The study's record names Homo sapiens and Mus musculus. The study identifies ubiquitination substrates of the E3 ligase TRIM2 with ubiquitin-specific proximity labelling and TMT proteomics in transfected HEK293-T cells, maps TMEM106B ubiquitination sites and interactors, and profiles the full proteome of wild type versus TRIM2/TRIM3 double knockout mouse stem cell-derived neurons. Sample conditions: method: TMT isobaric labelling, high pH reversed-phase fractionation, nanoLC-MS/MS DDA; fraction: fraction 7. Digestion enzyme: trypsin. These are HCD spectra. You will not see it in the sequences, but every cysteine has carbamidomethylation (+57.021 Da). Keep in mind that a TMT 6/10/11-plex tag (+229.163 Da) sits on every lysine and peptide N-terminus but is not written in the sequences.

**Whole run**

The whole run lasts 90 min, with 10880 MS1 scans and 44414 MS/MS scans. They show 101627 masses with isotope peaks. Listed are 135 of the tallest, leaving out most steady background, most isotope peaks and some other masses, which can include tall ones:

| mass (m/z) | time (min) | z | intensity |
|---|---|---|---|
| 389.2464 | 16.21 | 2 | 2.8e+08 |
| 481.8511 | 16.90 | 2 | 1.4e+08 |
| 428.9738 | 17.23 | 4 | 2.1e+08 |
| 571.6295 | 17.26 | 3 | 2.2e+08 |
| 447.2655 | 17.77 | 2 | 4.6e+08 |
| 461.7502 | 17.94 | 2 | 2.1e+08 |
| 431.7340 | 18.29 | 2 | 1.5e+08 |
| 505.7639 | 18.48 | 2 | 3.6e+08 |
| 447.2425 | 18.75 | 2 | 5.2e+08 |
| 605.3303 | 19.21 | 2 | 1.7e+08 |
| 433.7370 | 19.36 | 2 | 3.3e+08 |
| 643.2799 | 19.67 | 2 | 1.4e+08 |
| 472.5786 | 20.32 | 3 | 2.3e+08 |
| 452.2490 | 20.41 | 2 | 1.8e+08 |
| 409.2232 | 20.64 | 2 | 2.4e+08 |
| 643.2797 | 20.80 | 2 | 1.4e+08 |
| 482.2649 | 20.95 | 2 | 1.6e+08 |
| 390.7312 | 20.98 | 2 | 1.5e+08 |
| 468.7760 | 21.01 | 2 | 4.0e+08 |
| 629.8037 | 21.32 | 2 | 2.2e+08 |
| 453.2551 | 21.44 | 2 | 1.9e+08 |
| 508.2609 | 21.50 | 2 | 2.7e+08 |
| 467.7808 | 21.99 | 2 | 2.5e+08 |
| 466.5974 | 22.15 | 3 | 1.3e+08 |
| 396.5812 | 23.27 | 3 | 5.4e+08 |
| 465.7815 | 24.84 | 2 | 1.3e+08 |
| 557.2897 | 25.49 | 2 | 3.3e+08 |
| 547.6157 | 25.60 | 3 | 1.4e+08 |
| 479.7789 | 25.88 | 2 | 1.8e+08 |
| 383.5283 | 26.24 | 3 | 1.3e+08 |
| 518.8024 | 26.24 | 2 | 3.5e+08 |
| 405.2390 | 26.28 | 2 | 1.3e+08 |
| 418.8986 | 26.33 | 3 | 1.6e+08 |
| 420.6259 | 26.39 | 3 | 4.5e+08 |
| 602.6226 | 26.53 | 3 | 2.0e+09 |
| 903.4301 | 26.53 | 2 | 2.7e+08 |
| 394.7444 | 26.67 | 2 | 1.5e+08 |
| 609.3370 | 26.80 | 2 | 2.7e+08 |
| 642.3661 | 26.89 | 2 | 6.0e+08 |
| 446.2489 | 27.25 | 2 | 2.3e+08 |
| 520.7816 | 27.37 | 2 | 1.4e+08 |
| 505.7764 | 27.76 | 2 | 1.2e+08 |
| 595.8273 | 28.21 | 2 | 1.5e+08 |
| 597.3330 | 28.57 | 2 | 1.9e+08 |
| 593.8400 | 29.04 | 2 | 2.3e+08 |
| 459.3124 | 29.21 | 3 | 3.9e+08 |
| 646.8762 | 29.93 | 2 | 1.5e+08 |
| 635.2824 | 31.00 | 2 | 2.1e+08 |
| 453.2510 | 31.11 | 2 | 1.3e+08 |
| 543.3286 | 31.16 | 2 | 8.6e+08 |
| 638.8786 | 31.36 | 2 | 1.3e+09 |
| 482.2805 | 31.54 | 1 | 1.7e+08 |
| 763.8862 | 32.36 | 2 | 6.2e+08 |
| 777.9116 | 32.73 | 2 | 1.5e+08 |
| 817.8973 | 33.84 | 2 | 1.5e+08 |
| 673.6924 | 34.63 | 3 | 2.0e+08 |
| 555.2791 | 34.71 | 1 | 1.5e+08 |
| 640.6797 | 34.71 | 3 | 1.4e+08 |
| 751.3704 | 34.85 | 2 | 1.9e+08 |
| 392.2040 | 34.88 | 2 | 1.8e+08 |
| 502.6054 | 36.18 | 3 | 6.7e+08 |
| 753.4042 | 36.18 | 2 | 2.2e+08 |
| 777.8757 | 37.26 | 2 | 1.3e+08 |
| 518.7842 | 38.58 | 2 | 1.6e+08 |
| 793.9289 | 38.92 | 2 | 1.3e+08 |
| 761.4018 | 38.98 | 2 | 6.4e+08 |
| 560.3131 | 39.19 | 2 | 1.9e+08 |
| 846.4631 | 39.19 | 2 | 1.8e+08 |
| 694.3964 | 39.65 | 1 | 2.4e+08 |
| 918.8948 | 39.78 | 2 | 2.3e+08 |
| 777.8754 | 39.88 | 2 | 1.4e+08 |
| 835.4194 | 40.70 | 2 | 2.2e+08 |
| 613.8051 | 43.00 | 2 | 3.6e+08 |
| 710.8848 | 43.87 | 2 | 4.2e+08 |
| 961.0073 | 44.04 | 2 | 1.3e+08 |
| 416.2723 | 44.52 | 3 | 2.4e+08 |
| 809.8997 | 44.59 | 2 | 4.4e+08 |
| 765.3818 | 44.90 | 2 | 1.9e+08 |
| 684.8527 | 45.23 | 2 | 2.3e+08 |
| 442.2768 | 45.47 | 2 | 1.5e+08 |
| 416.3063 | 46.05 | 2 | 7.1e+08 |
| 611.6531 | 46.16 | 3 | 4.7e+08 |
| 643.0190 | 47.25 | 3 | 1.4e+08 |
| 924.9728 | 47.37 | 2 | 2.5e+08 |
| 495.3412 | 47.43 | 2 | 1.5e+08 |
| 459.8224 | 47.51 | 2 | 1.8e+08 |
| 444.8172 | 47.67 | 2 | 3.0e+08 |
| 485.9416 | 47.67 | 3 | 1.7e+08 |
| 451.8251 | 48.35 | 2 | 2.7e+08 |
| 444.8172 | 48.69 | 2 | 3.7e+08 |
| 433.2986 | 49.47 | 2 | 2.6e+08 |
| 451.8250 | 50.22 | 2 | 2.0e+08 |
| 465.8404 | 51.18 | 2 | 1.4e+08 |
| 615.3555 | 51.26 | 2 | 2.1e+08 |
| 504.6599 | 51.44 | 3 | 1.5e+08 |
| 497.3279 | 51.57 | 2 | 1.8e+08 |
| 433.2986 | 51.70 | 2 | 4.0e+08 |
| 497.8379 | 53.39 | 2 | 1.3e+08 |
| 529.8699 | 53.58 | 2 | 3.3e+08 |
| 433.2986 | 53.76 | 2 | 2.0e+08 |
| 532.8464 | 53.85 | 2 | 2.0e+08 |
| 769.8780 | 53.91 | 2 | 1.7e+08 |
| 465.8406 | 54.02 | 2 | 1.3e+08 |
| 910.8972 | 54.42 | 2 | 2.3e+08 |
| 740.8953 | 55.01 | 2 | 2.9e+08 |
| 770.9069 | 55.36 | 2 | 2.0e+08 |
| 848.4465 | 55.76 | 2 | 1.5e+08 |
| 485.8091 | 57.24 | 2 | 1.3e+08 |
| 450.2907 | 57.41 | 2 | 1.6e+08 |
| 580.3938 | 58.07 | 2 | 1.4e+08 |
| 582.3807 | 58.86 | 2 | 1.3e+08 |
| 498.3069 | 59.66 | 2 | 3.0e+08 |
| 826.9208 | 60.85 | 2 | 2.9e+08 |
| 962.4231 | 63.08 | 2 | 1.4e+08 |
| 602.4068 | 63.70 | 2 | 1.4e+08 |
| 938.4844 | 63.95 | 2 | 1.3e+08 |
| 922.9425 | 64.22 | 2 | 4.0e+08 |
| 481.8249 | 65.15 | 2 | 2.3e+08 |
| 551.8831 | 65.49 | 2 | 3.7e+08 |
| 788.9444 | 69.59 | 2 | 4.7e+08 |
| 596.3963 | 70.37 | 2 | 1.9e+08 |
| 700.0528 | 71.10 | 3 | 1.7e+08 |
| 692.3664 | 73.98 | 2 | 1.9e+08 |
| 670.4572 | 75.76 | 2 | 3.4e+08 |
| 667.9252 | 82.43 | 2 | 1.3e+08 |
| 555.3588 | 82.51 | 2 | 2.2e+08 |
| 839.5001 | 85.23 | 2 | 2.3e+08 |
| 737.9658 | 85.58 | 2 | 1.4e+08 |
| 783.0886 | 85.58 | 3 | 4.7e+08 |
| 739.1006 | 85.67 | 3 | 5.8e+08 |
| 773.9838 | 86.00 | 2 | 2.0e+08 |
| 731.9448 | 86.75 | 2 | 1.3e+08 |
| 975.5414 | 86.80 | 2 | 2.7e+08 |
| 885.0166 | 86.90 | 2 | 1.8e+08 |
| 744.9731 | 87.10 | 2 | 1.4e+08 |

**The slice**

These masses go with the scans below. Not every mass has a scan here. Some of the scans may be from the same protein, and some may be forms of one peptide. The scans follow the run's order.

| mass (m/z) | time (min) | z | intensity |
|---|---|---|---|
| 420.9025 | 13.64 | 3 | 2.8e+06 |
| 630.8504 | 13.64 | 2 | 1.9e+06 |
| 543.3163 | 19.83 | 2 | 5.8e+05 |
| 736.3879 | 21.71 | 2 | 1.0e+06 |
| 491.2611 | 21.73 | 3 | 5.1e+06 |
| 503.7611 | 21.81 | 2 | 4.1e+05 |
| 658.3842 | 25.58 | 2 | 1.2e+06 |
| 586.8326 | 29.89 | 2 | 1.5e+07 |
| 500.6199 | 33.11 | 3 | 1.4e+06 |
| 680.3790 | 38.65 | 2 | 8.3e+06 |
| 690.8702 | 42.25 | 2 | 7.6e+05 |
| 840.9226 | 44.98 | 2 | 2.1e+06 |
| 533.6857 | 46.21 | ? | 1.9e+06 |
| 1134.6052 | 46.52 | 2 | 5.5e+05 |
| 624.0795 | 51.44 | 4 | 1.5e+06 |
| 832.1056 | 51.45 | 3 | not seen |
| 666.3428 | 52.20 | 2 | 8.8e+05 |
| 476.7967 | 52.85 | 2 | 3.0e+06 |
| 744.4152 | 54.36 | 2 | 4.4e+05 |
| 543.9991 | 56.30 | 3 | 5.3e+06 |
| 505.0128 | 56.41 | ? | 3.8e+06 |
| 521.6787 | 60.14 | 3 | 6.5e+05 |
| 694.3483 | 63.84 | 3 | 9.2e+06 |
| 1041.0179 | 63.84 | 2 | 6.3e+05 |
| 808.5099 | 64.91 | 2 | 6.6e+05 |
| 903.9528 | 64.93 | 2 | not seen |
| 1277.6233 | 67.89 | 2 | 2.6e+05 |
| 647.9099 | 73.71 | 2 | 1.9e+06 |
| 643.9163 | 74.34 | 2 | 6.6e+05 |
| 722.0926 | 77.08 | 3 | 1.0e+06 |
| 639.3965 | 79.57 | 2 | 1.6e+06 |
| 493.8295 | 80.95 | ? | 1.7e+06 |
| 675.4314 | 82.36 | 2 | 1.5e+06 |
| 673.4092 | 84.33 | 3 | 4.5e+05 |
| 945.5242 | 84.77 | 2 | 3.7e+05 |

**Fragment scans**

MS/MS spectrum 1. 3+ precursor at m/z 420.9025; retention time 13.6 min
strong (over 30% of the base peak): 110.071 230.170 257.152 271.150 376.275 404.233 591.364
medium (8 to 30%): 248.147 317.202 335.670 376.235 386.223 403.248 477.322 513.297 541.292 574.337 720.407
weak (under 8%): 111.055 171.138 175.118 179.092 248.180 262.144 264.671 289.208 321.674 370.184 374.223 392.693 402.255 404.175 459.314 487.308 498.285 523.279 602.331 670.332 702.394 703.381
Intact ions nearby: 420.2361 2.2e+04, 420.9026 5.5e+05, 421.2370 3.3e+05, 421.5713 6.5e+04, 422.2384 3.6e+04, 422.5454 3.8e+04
Fragment ions: 110.071 Imm-H, 230.170 whole tag, 262.144 b3-H2O++, 271.150 b3++, 289.208 a1, 317.202 b1, 335.670 b4++, 376.235 a2, 376.275 y1, 386.223 b2-H2O, 392.693 b5++, 404.233 b2, 459.314 y2-H2O, 477.322 y2, 513.297 a3, 523.279 b3-H2O, 541.292 b3, 574.337 y3-NH3, 591.364 y3, 670.332 b4, 702.394 y4-H2O, 703.381 y4-NH3, 720.407 y4
Candidates, best first:
- SSHENTK - 99%

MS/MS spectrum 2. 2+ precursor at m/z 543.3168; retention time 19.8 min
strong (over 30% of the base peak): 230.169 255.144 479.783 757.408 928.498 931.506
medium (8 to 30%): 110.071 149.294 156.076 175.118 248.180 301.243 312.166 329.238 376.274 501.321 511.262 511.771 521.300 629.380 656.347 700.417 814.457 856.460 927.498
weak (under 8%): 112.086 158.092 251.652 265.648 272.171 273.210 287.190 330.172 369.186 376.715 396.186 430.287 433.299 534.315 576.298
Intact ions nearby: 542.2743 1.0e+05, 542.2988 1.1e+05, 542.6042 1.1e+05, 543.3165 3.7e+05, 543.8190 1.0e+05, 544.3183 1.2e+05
Fragment ions: 112.086 Imm-R-NH3, 158.092 y1-NH3, 175.118 y1, 230.169 whole tag, 255.144 y2-NH3, 272.171 y2, 301.243 a1, 312.166 y3-NH3, 329.238 b1, 369.186 y4-NH3, 430.287 b2, 501.321 b3, 534.315 parent-H2O++, 629.380 b4, 656.347 y7, 700.417 b5, 814.457 b7
Candidates, best first:
- VTAQAGGPR - 99%

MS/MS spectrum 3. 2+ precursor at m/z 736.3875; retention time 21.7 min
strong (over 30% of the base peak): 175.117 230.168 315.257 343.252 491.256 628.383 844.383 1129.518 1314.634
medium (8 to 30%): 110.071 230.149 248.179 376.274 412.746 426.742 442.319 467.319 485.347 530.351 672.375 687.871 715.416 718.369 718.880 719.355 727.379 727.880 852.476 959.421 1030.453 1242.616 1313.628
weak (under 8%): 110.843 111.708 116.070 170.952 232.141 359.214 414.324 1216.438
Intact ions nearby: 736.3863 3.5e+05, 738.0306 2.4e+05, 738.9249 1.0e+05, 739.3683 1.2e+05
Fragment ions: 110.071 Imm-H, 175.117 y1, 230.168 whole tag, 315.257 a1, 343.252 b1, 414.324 a2, 426.742 b6++, 442.319 b2, 491.256 y4, 628.383 b4, 715.416 b5, 727.379 parent-H2O++, 727.880 parent-NH3++, 844.383 y7, 852.476 b6, 959.421 y8, 1030.453 y9, 1129.518 y10
Candidates, best first:
- LVADSHESTQR - 99%

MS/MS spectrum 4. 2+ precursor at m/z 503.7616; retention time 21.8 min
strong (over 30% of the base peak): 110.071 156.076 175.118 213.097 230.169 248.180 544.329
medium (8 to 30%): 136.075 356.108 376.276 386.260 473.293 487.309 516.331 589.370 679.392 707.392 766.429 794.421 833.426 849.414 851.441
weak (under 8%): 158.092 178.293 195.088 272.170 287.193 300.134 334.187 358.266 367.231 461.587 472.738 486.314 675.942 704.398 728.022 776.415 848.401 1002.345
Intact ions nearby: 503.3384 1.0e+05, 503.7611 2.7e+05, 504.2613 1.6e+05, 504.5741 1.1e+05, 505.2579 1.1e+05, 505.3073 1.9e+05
Fragment ions: 110.071 Imm-H, 136.075 Imm-Y, 156.076 y1, 195.088 y2-H2O, 213.097 y2, 230.169 whole tag, 287.193 b1, 300.134 y3, 358.266 a2, 386.260 b2, 473.293 b3, 516.331 a4, 544.329 b4, 707.392 b5, 766.429 a6, 776.415 b6-H2O, 794.421 b6, 833.426 b7-H2O, 851.441 b7
Candidates, best first:
- GVSAYSGH - 99%

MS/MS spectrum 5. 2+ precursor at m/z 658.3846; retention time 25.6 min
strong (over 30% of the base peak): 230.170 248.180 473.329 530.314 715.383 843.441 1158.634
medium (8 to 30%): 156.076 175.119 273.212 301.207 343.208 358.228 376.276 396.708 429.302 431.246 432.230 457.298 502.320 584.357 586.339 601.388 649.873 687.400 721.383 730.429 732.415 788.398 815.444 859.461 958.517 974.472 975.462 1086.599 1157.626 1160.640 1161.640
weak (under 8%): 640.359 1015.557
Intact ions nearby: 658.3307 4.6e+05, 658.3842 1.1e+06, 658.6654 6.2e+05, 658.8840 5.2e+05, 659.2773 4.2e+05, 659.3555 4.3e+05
Fragment ions: 230.170 whole tag, 273.212 a1, 301.207 b1, 358.228 b2, 376.276 y1, 429.302 a3, 457.298 b3, 473.329 y2, 584.357 y3-NH3, 586.339 b4, 601.388 y3, 649.873 parent-NH3++, 715.383 b5, 730.429 y4, 815.444 a6, 843.441 b6, 1015.557 y7
Candidates, best first:
- AGVEEQPK - 99%

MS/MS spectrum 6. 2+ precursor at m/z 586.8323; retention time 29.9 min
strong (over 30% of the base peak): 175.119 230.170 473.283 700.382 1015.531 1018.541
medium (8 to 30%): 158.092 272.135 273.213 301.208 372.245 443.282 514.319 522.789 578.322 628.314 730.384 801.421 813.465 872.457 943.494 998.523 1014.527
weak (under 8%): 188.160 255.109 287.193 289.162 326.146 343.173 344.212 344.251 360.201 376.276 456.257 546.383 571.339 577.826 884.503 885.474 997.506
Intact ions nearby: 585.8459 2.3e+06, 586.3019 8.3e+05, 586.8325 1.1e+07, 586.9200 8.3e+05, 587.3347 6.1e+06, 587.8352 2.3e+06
Fragment ions: 158.092 y1-NH3, 175.119 y1, 230.170 whole tag, 272.135 y2-NH3, 273.213 a1, 289.162 y2, 301.208 b1, 343.173 y3-NH3, 344.251 a2, 360.201 y3, 372.245 b2, 443.282 b3, 456.257 y4-NH3, 473.283 y4, 514.319 b4, 577.826 parent-H2O++, 578.322 parent-NH3++, 700.382 b6, 730.384 y7, 801.421 y8, 813.465 b7, 872.457 y9, 884.503 b8
Candidates, best first:
- AAAAADLANR - 99%

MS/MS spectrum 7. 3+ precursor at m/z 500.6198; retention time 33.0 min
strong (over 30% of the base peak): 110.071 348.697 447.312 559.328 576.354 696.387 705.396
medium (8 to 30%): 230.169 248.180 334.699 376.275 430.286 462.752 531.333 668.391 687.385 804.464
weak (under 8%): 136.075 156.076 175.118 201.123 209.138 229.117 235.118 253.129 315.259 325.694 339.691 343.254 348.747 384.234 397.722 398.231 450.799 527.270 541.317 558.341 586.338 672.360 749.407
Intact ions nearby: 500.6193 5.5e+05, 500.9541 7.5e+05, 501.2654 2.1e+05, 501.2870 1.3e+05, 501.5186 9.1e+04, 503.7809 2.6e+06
Fragment ions: 110.071 Imm-H, 201.123 VE-CO internal, 229.117 VE internal, 230.169 whole tag, 315.259 a1, 339.691 b4-H2O++, 343.254 b1, 348.697 b4++, 376.275 y1, 398.231 b5++, 430.286 b2, 447.312 y2, 462.752 b6++, 527.270 b7++, 531.333 a3, 541.317 b3-H2O, 558.341 y3-H2O, 559.328 b3, 576.354 y3, 668.391 a4, 687.385 y4-H2O, 696.387 b4, 705.396 y4, 804.464 y5
Candidates, best first:
- ISEHVEEAK - 99%

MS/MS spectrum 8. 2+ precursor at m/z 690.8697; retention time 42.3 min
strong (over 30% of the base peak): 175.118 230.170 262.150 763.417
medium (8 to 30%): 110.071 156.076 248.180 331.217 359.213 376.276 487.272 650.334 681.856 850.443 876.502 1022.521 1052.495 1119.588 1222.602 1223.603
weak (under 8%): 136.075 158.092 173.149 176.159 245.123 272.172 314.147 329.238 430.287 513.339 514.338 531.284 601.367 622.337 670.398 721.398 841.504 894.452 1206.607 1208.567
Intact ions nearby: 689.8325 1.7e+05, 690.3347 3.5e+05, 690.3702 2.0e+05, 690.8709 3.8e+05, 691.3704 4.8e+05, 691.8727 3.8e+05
Fragment ions: 136.075 Imm-Y, 158.092 y1-NH3, 175.118 y1, 230.170 whole tag, 245.123 y2-NH3, 262.150 y2, 331.217 a1, 359.213 b1, 487.272 b2, 622.337 a3, 650.334 b3, 681.856 parent-H2O++, 763.417 b4, 876.502 b5, 1022.521 y8, 1119.588 b7, 1206.607 b8
Candidates, best first:
- EQYLIQDSR - 99%

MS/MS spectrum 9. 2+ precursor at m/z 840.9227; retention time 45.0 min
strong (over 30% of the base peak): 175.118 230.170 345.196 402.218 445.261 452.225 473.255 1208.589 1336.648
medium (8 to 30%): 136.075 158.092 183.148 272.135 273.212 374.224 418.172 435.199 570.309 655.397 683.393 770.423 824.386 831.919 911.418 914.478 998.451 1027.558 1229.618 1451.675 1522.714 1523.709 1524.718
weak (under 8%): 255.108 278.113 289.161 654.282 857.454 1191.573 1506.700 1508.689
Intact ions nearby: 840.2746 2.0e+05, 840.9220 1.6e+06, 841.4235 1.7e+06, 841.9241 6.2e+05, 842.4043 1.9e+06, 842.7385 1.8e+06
Fragment ions: 136.075 Imm-Y, 158.092 y1-NH3, 175.118 y1, 230.170 whole tag, 272.135 y2-NH3, 278.113 YN internal, 289.161 y2, 345.196 b1, 374.224 a2, 402.218 b2, 435.199 y3-NH3, 445.261 a3, 452.225 y3, 473.255 b3, 570.309 b4, 654.282 y5, 655.397 a5, 683.393 b5, 770.423 b6, 824.386 y7, 831.919 parent-H2O++, 857.454 b7, 911.418 y8, 914.478 b8, 998.451 y9, 1027.558 b9, 1208.589 y11, 1229.618 b11, 1336.648 y13
Candidates, best first:
- DGAPLSSGISDYNR - 99%

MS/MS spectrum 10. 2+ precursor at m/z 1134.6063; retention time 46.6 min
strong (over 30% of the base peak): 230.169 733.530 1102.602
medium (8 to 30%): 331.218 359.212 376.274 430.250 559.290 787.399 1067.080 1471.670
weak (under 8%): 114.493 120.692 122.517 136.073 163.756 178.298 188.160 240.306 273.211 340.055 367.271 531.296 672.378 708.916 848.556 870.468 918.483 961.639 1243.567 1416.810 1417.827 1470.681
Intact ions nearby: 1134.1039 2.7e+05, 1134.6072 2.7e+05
Fragment ions: 230.169 whole tag, 331.218 a1, 359.212 b1, 376.274 y1, 430.250 b2, 531.296 a3, 559.290 b3, 672.378 b4, 733.530 y2, 787.399 b5, 848.556 y3, 961.639 y4, 1416.810 y8-CH4SO, 1470.681 b11-CH4SO
Candidates, best first:
- EAELDM[Oxidation]NEELDKK selected as M+1 - 99%

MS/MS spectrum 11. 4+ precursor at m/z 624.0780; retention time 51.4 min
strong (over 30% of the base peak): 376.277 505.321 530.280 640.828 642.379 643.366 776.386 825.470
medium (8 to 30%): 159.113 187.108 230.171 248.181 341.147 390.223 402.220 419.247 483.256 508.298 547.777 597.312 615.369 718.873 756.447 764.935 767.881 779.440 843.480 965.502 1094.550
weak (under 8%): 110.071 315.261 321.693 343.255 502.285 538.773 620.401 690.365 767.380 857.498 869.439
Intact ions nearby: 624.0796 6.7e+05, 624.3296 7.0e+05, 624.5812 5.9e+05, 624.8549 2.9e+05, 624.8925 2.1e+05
Fragment ions: 110.071 Imm-H, 159.113 SV-CO internal, 187.108 SV internal, 230.171 whole tag, 321.693 y3++, 376.277 y1, 390.223 y4++, 402.220 b2, 483.256 y6++, 502.285 a3, 505.321 y2, 530.280 b3, 538.773 y7-H2O++, 547.777 y7++, 597.312 y8++, 615.369 a4, 640.828 y9++, 642.379 y3, 643.366 b4, 690.365 y10++, 718.873 y11++, 756.447 b5, 767.380 y12-H2O++, 767.881 y12-H2O++ M+1, 776.386 y12++, 779.440 y4, 825.470 b6-H2O, 843.480 b6, 869.439 y14++, 965.502 y6, 1094.550 y7
Candidates, best first:
- GDQLLSVN[Deamidated]GVSVEGEHHEK - 98%

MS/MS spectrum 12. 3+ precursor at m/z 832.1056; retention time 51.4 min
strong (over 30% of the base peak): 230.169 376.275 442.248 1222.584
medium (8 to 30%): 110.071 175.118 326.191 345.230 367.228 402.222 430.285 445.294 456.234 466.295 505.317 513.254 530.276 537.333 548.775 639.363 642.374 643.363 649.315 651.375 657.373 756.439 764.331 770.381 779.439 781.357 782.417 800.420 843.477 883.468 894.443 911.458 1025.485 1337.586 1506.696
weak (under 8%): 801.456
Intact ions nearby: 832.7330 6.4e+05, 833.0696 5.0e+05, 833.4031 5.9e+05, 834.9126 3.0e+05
Fragment ions: 110.071 Imm-H, 230.169 whole tag, 376.275 y1, 402.222 b2, 505.317 y2, 513.254 b3-NH3, 530.276 b3, 642.374 y3, 643.363 b4, 756.439 b5, 779.439 y4, 843.477 b6
Candidates, best first:
- GDQLLSVN[Deamidated]GVSVEGEHHEK selected as M+1 - 90%

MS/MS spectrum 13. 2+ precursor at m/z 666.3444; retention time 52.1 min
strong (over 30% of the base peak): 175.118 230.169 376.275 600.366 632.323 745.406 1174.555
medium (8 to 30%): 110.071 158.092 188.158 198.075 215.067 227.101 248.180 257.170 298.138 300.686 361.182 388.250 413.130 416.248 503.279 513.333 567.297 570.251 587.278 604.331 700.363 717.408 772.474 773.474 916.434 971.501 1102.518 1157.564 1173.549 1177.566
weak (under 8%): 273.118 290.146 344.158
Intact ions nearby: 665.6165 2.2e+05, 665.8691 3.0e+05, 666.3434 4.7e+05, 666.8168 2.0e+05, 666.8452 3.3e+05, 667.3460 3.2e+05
Fragment ions: 158.092 y1-NH3, 175.118 y1, 227.101 PE internal, 230.169 whole tag, 273.118 y2-NH3, 290.146 y2, 298.138 PEA internal, 344.158 y3-NH3, 361.182 y3, 388.250 a1, 416.248 b1, 503.279 b2, 570.251 y5-NH3, 587.278 y5, 604.331 a3, 632.323 b3, 700.363 y6, 717.408 a4, 745.406 b4, 916.434 y8, 971.501 b6, 1157.564 b8
Candidates, best first:
- WSEIPEADR - 99%

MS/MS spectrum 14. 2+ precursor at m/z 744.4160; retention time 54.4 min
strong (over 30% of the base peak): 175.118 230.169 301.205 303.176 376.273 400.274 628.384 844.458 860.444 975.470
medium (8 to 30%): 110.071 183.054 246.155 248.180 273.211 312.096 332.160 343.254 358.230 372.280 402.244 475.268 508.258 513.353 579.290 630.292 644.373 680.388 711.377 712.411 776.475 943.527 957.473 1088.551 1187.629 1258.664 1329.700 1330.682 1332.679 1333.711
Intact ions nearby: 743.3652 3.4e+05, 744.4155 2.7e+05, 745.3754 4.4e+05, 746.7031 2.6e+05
Fragment ions: 175.118 y1, 230.169 whole tag, 273.211 a1, 301.205 b1, 303.176 y2, 372.280 a2, 400.274 b2, 513.353 b3, 628.384 b4, 644.373 y5, 844.458 b6, 860.444 y7, 943.527 b7, 975.470 y8, 1088.551 y9, 1187.629 y10
Candidates, best first:
- AVLN[Deamidated]SEVLEQR - 99%

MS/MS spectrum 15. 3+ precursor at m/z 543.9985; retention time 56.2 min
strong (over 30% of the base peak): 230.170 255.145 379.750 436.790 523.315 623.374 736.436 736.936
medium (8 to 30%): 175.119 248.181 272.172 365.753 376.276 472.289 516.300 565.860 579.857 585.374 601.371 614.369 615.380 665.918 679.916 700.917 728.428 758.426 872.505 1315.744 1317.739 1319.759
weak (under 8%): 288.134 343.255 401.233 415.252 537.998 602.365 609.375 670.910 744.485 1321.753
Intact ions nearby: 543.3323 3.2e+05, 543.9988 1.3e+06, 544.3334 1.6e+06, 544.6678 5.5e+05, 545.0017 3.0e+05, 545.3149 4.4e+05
Fragment ions: 175.119 y1, 230.170 whole tag, 255.145 y2-NH3, 272.172 y2, 288.134 PW[Trp->Kynurenin] internal, 379.750 b3++, 401.233 b2, 472.289 y4, 523.315 b5++, 537.998 parent-H2O+++, 579.857 b6++, 585.374 y5, 614.369 b7-H2O++, 615.380 y8++, 623.374 b7++, 670.910 b8-H2O++, 679.916 b8++, 758.426 y6-NH3, 872.505 y7
Candidates, best first:
- GNKPW[Trp->Kynurenin]ISLPR - 90%

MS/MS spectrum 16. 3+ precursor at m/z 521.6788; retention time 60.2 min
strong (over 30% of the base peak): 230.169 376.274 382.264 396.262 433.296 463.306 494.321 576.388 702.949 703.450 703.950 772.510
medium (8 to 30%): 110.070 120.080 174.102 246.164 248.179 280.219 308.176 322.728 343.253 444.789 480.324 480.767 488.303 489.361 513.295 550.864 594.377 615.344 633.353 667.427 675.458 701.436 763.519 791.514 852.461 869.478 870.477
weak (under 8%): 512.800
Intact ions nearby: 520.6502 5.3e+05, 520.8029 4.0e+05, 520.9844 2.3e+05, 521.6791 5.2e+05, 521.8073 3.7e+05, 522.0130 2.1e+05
Fragment ions: 120.080 Imm-F, 230.169 whole tag, 322.728 b2++, 376.274 y1, 396.262 b3++, 444.789 b4++, 463.306 y2, 494.321 b5++, 550.864 b6++, 576.388 y3, 594.377 b7++, 675.458 y4, 763.519 a3, 772.510 y5, 791.514 b3
Candidates, best first:
- KGFPVLSK - 99%

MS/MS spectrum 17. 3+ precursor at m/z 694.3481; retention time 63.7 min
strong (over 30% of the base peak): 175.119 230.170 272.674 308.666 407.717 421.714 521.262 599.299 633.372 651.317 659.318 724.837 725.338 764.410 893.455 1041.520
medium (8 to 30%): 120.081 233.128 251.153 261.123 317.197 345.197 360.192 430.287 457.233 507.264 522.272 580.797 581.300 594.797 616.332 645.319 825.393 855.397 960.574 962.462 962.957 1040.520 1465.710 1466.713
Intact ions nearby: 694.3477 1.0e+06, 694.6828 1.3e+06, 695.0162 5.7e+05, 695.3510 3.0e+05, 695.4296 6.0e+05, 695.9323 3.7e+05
Fragment ions: 120.081 Imm-F, 175.119 y1, 230.170 whole tag, 233.128 PY-CO internal, 251.153 b2++, 261.123 PY internal, 308.666 b3++, 345.197 b1, 360.192 PYV internal, 421.714 b5++, 457.233 b6++, 521.262 b7++, 594.797 b8++, 599.299 b3-NH3, 633.372 y5, 659.318 b9++, 724.837 b10++, 725.338 b10++ M+1, 764.410 y6, 825.393 b5-NH3, 893.455 y7, 1040.520 y8, 1041.520 b7, 1465.710 y12, 1466.713 y12 M+1
Candidates, best first:
- DRDPEAQFEMPYVVR - 99%

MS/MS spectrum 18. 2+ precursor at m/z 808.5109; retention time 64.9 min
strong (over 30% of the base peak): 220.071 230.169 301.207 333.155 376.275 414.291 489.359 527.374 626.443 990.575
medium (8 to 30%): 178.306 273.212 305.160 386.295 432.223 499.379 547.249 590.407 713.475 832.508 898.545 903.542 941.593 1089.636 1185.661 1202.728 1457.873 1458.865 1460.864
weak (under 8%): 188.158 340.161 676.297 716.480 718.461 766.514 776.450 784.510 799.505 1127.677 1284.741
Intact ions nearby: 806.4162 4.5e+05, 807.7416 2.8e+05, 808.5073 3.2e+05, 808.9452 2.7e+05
Fragment ions: 230.169 whole tag, 273.212 a1, 301.207 b1, 376.275 y1, 386.295 a2, 414.291 b2, 489.359 y2, 499.379 a3, 527.374 b3, 590.407 y3, 626.443 b4, 713.475 b5, 718.461 y4, 784.510 b6, 799.505 parent-H2O++, 832.508 y5, 898.545 b7, 903.542 y6, 990.575 y7, 1089.636 y8, 1202.728 y9
Candidates, best first:
- ALLVSANQTLK - 99%

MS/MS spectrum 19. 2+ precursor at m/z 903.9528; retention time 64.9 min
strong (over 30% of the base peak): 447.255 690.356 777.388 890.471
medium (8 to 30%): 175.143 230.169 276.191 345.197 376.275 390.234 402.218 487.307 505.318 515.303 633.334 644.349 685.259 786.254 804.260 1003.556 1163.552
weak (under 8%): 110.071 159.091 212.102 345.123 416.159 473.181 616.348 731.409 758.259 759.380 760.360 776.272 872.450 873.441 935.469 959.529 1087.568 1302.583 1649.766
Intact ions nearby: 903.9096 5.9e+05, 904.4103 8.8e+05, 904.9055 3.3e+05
Fragment ions: 159.091 Imm-W, 230.169 whole tag, 345.197 b1, 376.275 y1, 402.218 b2, 487.307 a3, 505.318 y2, 515.303 b3, 616.348 a4, 644.349 b4, 935.469 y5, 1163.552 y7, 1302.583 b9
Candidates, best first:
- DGIEPMWEDEK - 99%

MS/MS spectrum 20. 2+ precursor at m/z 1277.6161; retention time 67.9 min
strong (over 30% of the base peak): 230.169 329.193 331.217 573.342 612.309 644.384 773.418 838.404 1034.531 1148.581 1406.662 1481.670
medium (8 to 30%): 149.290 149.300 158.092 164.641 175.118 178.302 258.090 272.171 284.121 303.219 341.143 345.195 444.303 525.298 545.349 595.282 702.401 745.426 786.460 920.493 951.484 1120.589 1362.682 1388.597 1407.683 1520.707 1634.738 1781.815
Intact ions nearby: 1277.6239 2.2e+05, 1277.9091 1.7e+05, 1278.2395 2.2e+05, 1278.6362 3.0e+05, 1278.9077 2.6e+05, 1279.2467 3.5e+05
Fragment ions: 158.092 y1-NH3, 175.118 y1, 230.169 whole tag, 258.090 PC internal, 272.171 y2, 284.121 EPG internal, 303.219 a1, 329.193 y3, 331.217 b1, 341.143 PGEG internal, 444.303 b2, 545.349 a3, 573.342 b3, 595.282 y6-NH3, 612.309 y6, 644.384 b4, 745.426 a5, 773.418 b5, 838.404 y8, 920.493 b6, 1034.531 b7, 1148.581 b8, 1406.662 y13, 1520.707 y14, 1634.738 y15, 1781.815 y16
Candidates, best first:
- TLEAEFNNPCPLTPEPGEGPR - 90%

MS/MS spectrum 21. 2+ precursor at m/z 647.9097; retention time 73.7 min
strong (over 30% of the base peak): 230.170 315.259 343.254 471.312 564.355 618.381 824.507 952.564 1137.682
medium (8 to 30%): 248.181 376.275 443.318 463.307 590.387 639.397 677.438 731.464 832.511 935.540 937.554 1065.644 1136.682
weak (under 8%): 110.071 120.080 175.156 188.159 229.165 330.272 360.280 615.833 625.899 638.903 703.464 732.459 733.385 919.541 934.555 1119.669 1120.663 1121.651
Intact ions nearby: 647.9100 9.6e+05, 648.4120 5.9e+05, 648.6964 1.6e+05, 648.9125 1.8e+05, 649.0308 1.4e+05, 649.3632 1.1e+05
Fragment ions: 120.080 Imm-F, 230.170 whole tag, 315.259 a1, 343.254 b1, 376.275 y1, 443.318 a2, 463.307 y2, 471.312 b2, 564.355 y3, 590.387 a3, 618.381 b3, 638.903 parent-H2O++, 639.397 parent-NH3++, 677.438 y4, 731.464 b4, 824.507 y5, 832.511 b5, 919.541 b6, 934.555 y6-H2O, 935.540 y6-NH3, 952.564 y6
Candidates, best first:
- LQFLTSK - 99%

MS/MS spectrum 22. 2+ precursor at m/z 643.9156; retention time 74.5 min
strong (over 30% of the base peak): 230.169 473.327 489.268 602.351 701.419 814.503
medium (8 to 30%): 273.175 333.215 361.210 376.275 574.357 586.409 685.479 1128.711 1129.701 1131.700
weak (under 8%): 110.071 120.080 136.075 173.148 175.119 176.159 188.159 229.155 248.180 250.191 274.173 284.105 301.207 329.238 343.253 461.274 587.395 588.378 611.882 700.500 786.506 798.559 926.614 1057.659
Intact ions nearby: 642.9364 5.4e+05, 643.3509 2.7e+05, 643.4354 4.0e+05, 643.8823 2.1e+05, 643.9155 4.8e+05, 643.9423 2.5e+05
Fragment ions: 230.169 whole tag, 333.215 a1, 361.210 b1, 376.275 y1, 461.274 a2, 473.327 y2, 489.268 b2, 574.357 a3, 586.409 y3, 602.351 b3, 685.479 y4, 701.419 b4, 786.506 a5, 798.559 y5, 814.503 b5, 926.614 y6
Candidates, best first:
- MQLVLPK - 99%

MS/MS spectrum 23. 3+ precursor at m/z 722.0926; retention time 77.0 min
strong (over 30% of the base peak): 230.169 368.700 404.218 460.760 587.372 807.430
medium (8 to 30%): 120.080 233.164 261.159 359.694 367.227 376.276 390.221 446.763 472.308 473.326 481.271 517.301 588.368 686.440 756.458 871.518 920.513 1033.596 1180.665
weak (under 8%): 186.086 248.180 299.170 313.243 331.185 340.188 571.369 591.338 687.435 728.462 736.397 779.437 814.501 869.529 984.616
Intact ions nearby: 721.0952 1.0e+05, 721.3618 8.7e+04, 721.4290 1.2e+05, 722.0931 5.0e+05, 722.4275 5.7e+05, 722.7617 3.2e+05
Fragment ions: 120.080 Imm-F, 186.086 GQ internal, 230.169 whole tag, 233.164 LF-CO internal, 261.159 LF internal, 299.170 LGQ internal, 331.185 b4-H2O++, 340.188 b4++, 359.694 b5-H2O++, 367.227 b1, 368.700 b5++, 404.218 b6++, 460.760 b7++, 472.308 NK internal, 473.326 y2, 481.271 b2, 517.301 b8++, 587.372 y3, 686.440 y4, 736.397 b5, 779.437 a6, 807.430 b6, 814.501 y5, 871.518 y6, 920.513 b7, 1033.596 b8, 1180.665 b9
Candidates, best first:
- HNPTGAILFLGQVNKP - 99%

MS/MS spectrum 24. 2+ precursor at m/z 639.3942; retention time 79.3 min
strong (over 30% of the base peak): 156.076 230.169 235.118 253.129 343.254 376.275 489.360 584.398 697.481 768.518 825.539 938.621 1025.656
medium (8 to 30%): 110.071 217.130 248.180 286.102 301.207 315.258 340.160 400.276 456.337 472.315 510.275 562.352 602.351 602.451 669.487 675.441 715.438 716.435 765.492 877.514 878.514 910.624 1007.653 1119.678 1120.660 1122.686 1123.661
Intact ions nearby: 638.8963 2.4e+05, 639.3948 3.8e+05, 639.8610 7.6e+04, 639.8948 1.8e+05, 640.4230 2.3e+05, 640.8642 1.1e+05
Fragment ions: 110.071 Imm-H, 156.076 y1, 230.169 whole tag, 235.118 y2-H2O, 253.129 y2, 315.258 a1, 340.160 y3, 343.254 b1, 456.337 b2, 584.398 b3, 669.487 a4, 697.481 b4, 768.518 b5, 825.539 b6, 910.624 a7, 938.621 b7, 1007.653 b8-H2O, 1025.656 b8
Candidates, best first:
- LLQIAGISPH - 99%

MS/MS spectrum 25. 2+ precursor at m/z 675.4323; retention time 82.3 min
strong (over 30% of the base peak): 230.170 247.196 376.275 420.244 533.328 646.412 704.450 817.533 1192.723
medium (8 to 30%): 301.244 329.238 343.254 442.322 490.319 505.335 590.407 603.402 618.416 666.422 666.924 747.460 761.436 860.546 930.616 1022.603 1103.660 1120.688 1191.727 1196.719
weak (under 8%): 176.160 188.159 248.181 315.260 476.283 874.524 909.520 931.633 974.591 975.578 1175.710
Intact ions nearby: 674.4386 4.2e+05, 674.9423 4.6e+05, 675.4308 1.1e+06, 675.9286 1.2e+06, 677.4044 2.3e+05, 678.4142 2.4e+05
Fragment ions: 230.170 whole tag, 376.275 y1, 420.244 b1, 490.319 y2, 505.335 a2, 533.328 b2, 603.402 y3, 618.416 a3, 646.412 b3, 666.422 parent-H2O++, 666.924 parent-NH3++, 704.450 y4, 747.460 b4, 817.533 y5, 860.546 b5, 930.616 y6, 974.591 b6
Candidates, best first:
- W[Trp->Kynurenin]LITLNK - 90%

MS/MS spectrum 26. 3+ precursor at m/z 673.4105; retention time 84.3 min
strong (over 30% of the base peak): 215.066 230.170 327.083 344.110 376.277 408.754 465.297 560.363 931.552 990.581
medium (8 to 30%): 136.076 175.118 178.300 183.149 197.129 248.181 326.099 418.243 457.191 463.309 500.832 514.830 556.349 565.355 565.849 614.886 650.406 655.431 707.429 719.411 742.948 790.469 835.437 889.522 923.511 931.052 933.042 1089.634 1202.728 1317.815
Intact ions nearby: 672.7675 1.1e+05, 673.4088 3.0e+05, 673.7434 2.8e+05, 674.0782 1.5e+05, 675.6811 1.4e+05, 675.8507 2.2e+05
Fragment ions: 175.118 y1, 230.170 whole tag, 408.754 b3++, 418.243 y3-NH3, 465.297 b4++, 514.830 b5++, 556.349 b6-H2O++, 565.355 b6++, 614.886 b7++, 650.406 b8++, 707.429 b9++, 719.411 y6, 742.948 b10++, 790.469 y7, 889.522 y8, 990.581 y9, 1089.634 y10, 1202.728 y11
Candidates, best first:
- NKDIVTVANAVFLR - 99%

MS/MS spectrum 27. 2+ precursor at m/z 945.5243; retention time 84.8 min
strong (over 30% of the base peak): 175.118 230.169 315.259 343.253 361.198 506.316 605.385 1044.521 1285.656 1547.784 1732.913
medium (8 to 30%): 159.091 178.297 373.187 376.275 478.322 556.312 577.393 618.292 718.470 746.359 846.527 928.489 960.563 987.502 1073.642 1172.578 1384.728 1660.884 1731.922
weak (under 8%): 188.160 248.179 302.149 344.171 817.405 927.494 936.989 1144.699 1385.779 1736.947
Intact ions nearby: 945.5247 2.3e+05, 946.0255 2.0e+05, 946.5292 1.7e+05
Fragment ions: 159.091 Imm-W, 175.118 y1, 230.169 whole tag, 315.259 a1, 343.253 b1, 344.171 y2-NH3, 361.198 y2, 478.322 a2, 506.316 b2, 577.393 a3, 605.385 b3, 618.292 y4, 718.470 b4, 746.359 y5, 817.405 y6, 846.527 b5, 960.563 b7, 987.502 y8, 1044.521 y9, 1073.642 b8, 1144.699 b9, 1172.578 y10, 1285.656 y11, 1384.728 y12, 1547.784 y13
Candidates, best first:
- LYVLQGGLAQQEWR - 99%

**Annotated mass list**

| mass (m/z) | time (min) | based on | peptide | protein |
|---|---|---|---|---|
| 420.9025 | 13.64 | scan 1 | SSHENTK | Znf280c |
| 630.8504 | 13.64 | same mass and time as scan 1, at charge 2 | SSHENTK | Znf280c |
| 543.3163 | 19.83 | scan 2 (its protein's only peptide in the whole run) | VTAQAGGPR | Zfp691 (rests on one peptide) |
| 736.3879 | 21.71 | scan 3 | LVADSHESTQR | Psme4 |
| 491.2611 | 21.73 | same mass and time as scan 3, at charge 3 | LVADSHESTQR | Psme4 |
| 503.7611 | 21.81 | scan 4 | GVSAYSGH | Usp48 |
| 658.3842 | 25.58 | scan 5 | AGVEEQPK | Psme4 |
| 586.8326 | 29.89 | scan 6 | AAAAADLANR | Clpx |
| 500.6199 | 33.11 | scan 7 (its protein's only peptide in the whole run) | ISEHVEEAK | Stx3 (rests on one peptide) |
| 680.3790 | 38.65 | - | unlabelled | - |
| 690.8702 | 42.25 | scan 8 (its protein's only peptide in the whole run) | EQYLIQDSR | Polg (rests on one peptide) |
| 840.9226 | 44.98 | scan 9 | DGAPLSSGISDYNR | Sdk2 |
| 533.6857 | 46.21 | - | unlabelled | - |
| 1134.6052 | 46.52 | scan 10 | EAELDM[Oxidation]NEELDKK selected as M+1 | Pafah1b1 |
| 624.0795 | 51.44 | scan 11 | GDQLLSVN[Deamidated]GVSVEGEHHEK | Lin7c (or a close relative) |
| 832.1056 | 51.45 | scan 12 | GDQLLSVN[Deamidated]GVSVEGEHHEK selected as M+1 | Lin7c (or a close relative) |
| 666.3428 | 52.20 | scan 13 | WSEIPEADR | Sdk2 |
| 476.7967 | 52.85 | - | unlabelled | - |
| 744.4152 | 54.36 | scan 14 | AVLN[Deamidated]SEVLEQR | Shtn1 |
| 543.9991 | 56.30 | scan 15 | GNKPW[Trp->Kynurenin]ISLPR | Rps4x (or a close relative) |
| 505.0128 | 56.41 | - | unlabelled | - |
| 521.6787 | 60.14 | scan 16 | KGFPVLSK | Prmt5 |
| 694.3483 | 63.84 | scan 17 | DRDPEAQFEMPYVVR | Prmt5 |
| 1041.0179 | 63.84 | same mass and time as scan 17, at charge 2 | DRDPEAQFEMPYVVR | Prmt5 |
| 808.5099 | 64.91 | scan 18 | ALLVSANQTLK | Usp48 |
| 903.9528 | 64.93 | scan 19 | DGIEPMWEDEK | Eif4e |
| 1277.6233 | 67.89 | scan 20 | TLEAEFNNPCPLTPEPGEGPR | Shtn1 |
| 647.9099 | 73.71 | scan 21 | LQFLTSK | Znf280c |
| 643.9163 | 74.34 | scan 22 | MQLVLPK | Serpine2 |
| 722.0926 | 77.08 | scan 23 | HNPTGAILFLGQVNKP | Serpine2 |
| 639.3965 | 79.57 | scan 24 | LLQIAGISPH | Clpx |
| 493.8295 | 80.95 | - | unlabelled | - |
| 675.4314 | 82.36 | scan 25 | W[Trp->Kynurenin]LITLNK | Eif4e |
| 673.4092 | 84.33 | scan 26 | NKDIVTVANAVFLR | Serpine2 |
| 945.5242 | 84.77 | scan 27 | LYVLQGGLAQQEWR | Psme4 |

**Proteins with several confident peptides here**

- Scans 1 and 21: 2 peptides of Zinc finger protein 280C (Znf280c, Q6P3Y5). These scans cover residues 441-447 and 484-490 of its 742 residues.
- Scans 3, 5 and 27: 3 peptides of Proteasome activator complex subunit 4 (Psme4, Q5SSW2). These scans cover residues 1287-1294, 1367-1377 and 1465-1478 of its 1843 residues.
- Scans 4 and 18: 2 peptides of Ubiquitin carboxyl-terminal hydrolase 48 (Usp48, Q3V0C5). These scans cover residues 346-353 and 963-973 of its 1052 residues.
- Scans 6 and 24: 2 peptides of ATP-dependent clpX-like chaperone, mitochondrial (Clpx, Q9JHS4). These scans cover residues 241-250 and 454-463 of its 634 residues.
- Scans 9 and 13: 2 peptides of Protein sidekick-2 (Sdk2, Q6V4S5). These scans cover residues 258-271 and 1224-1232 of its 2176 residues.
- Scans 14 and 20: 2 peptides of Shootin-1 (Shtn1, Q8K2Q9). These scans cover residues 187-197 and 525-545 of its 631 residues.
- Scans 16 and 17: 2 peptides of Protein arginine N-methyltransferase 5 (Prmt5, Q8CIG8). These scans cover residues 241-248 and 491-505 of its 637 residues.
- Scans 19 and 25: 2 peptides of Eukaryotic translation initiation factor 4E (Eif4e, P63073). These scans cover residues 96-106 and 113-119 of its 217 residues.
- Scans 22, 23 and 26: 3 peptides of Glia-derived nexin (Serpine2, Q07235). These scans cover residues 104-117, 289-295 and 382-397 of its 397 residues.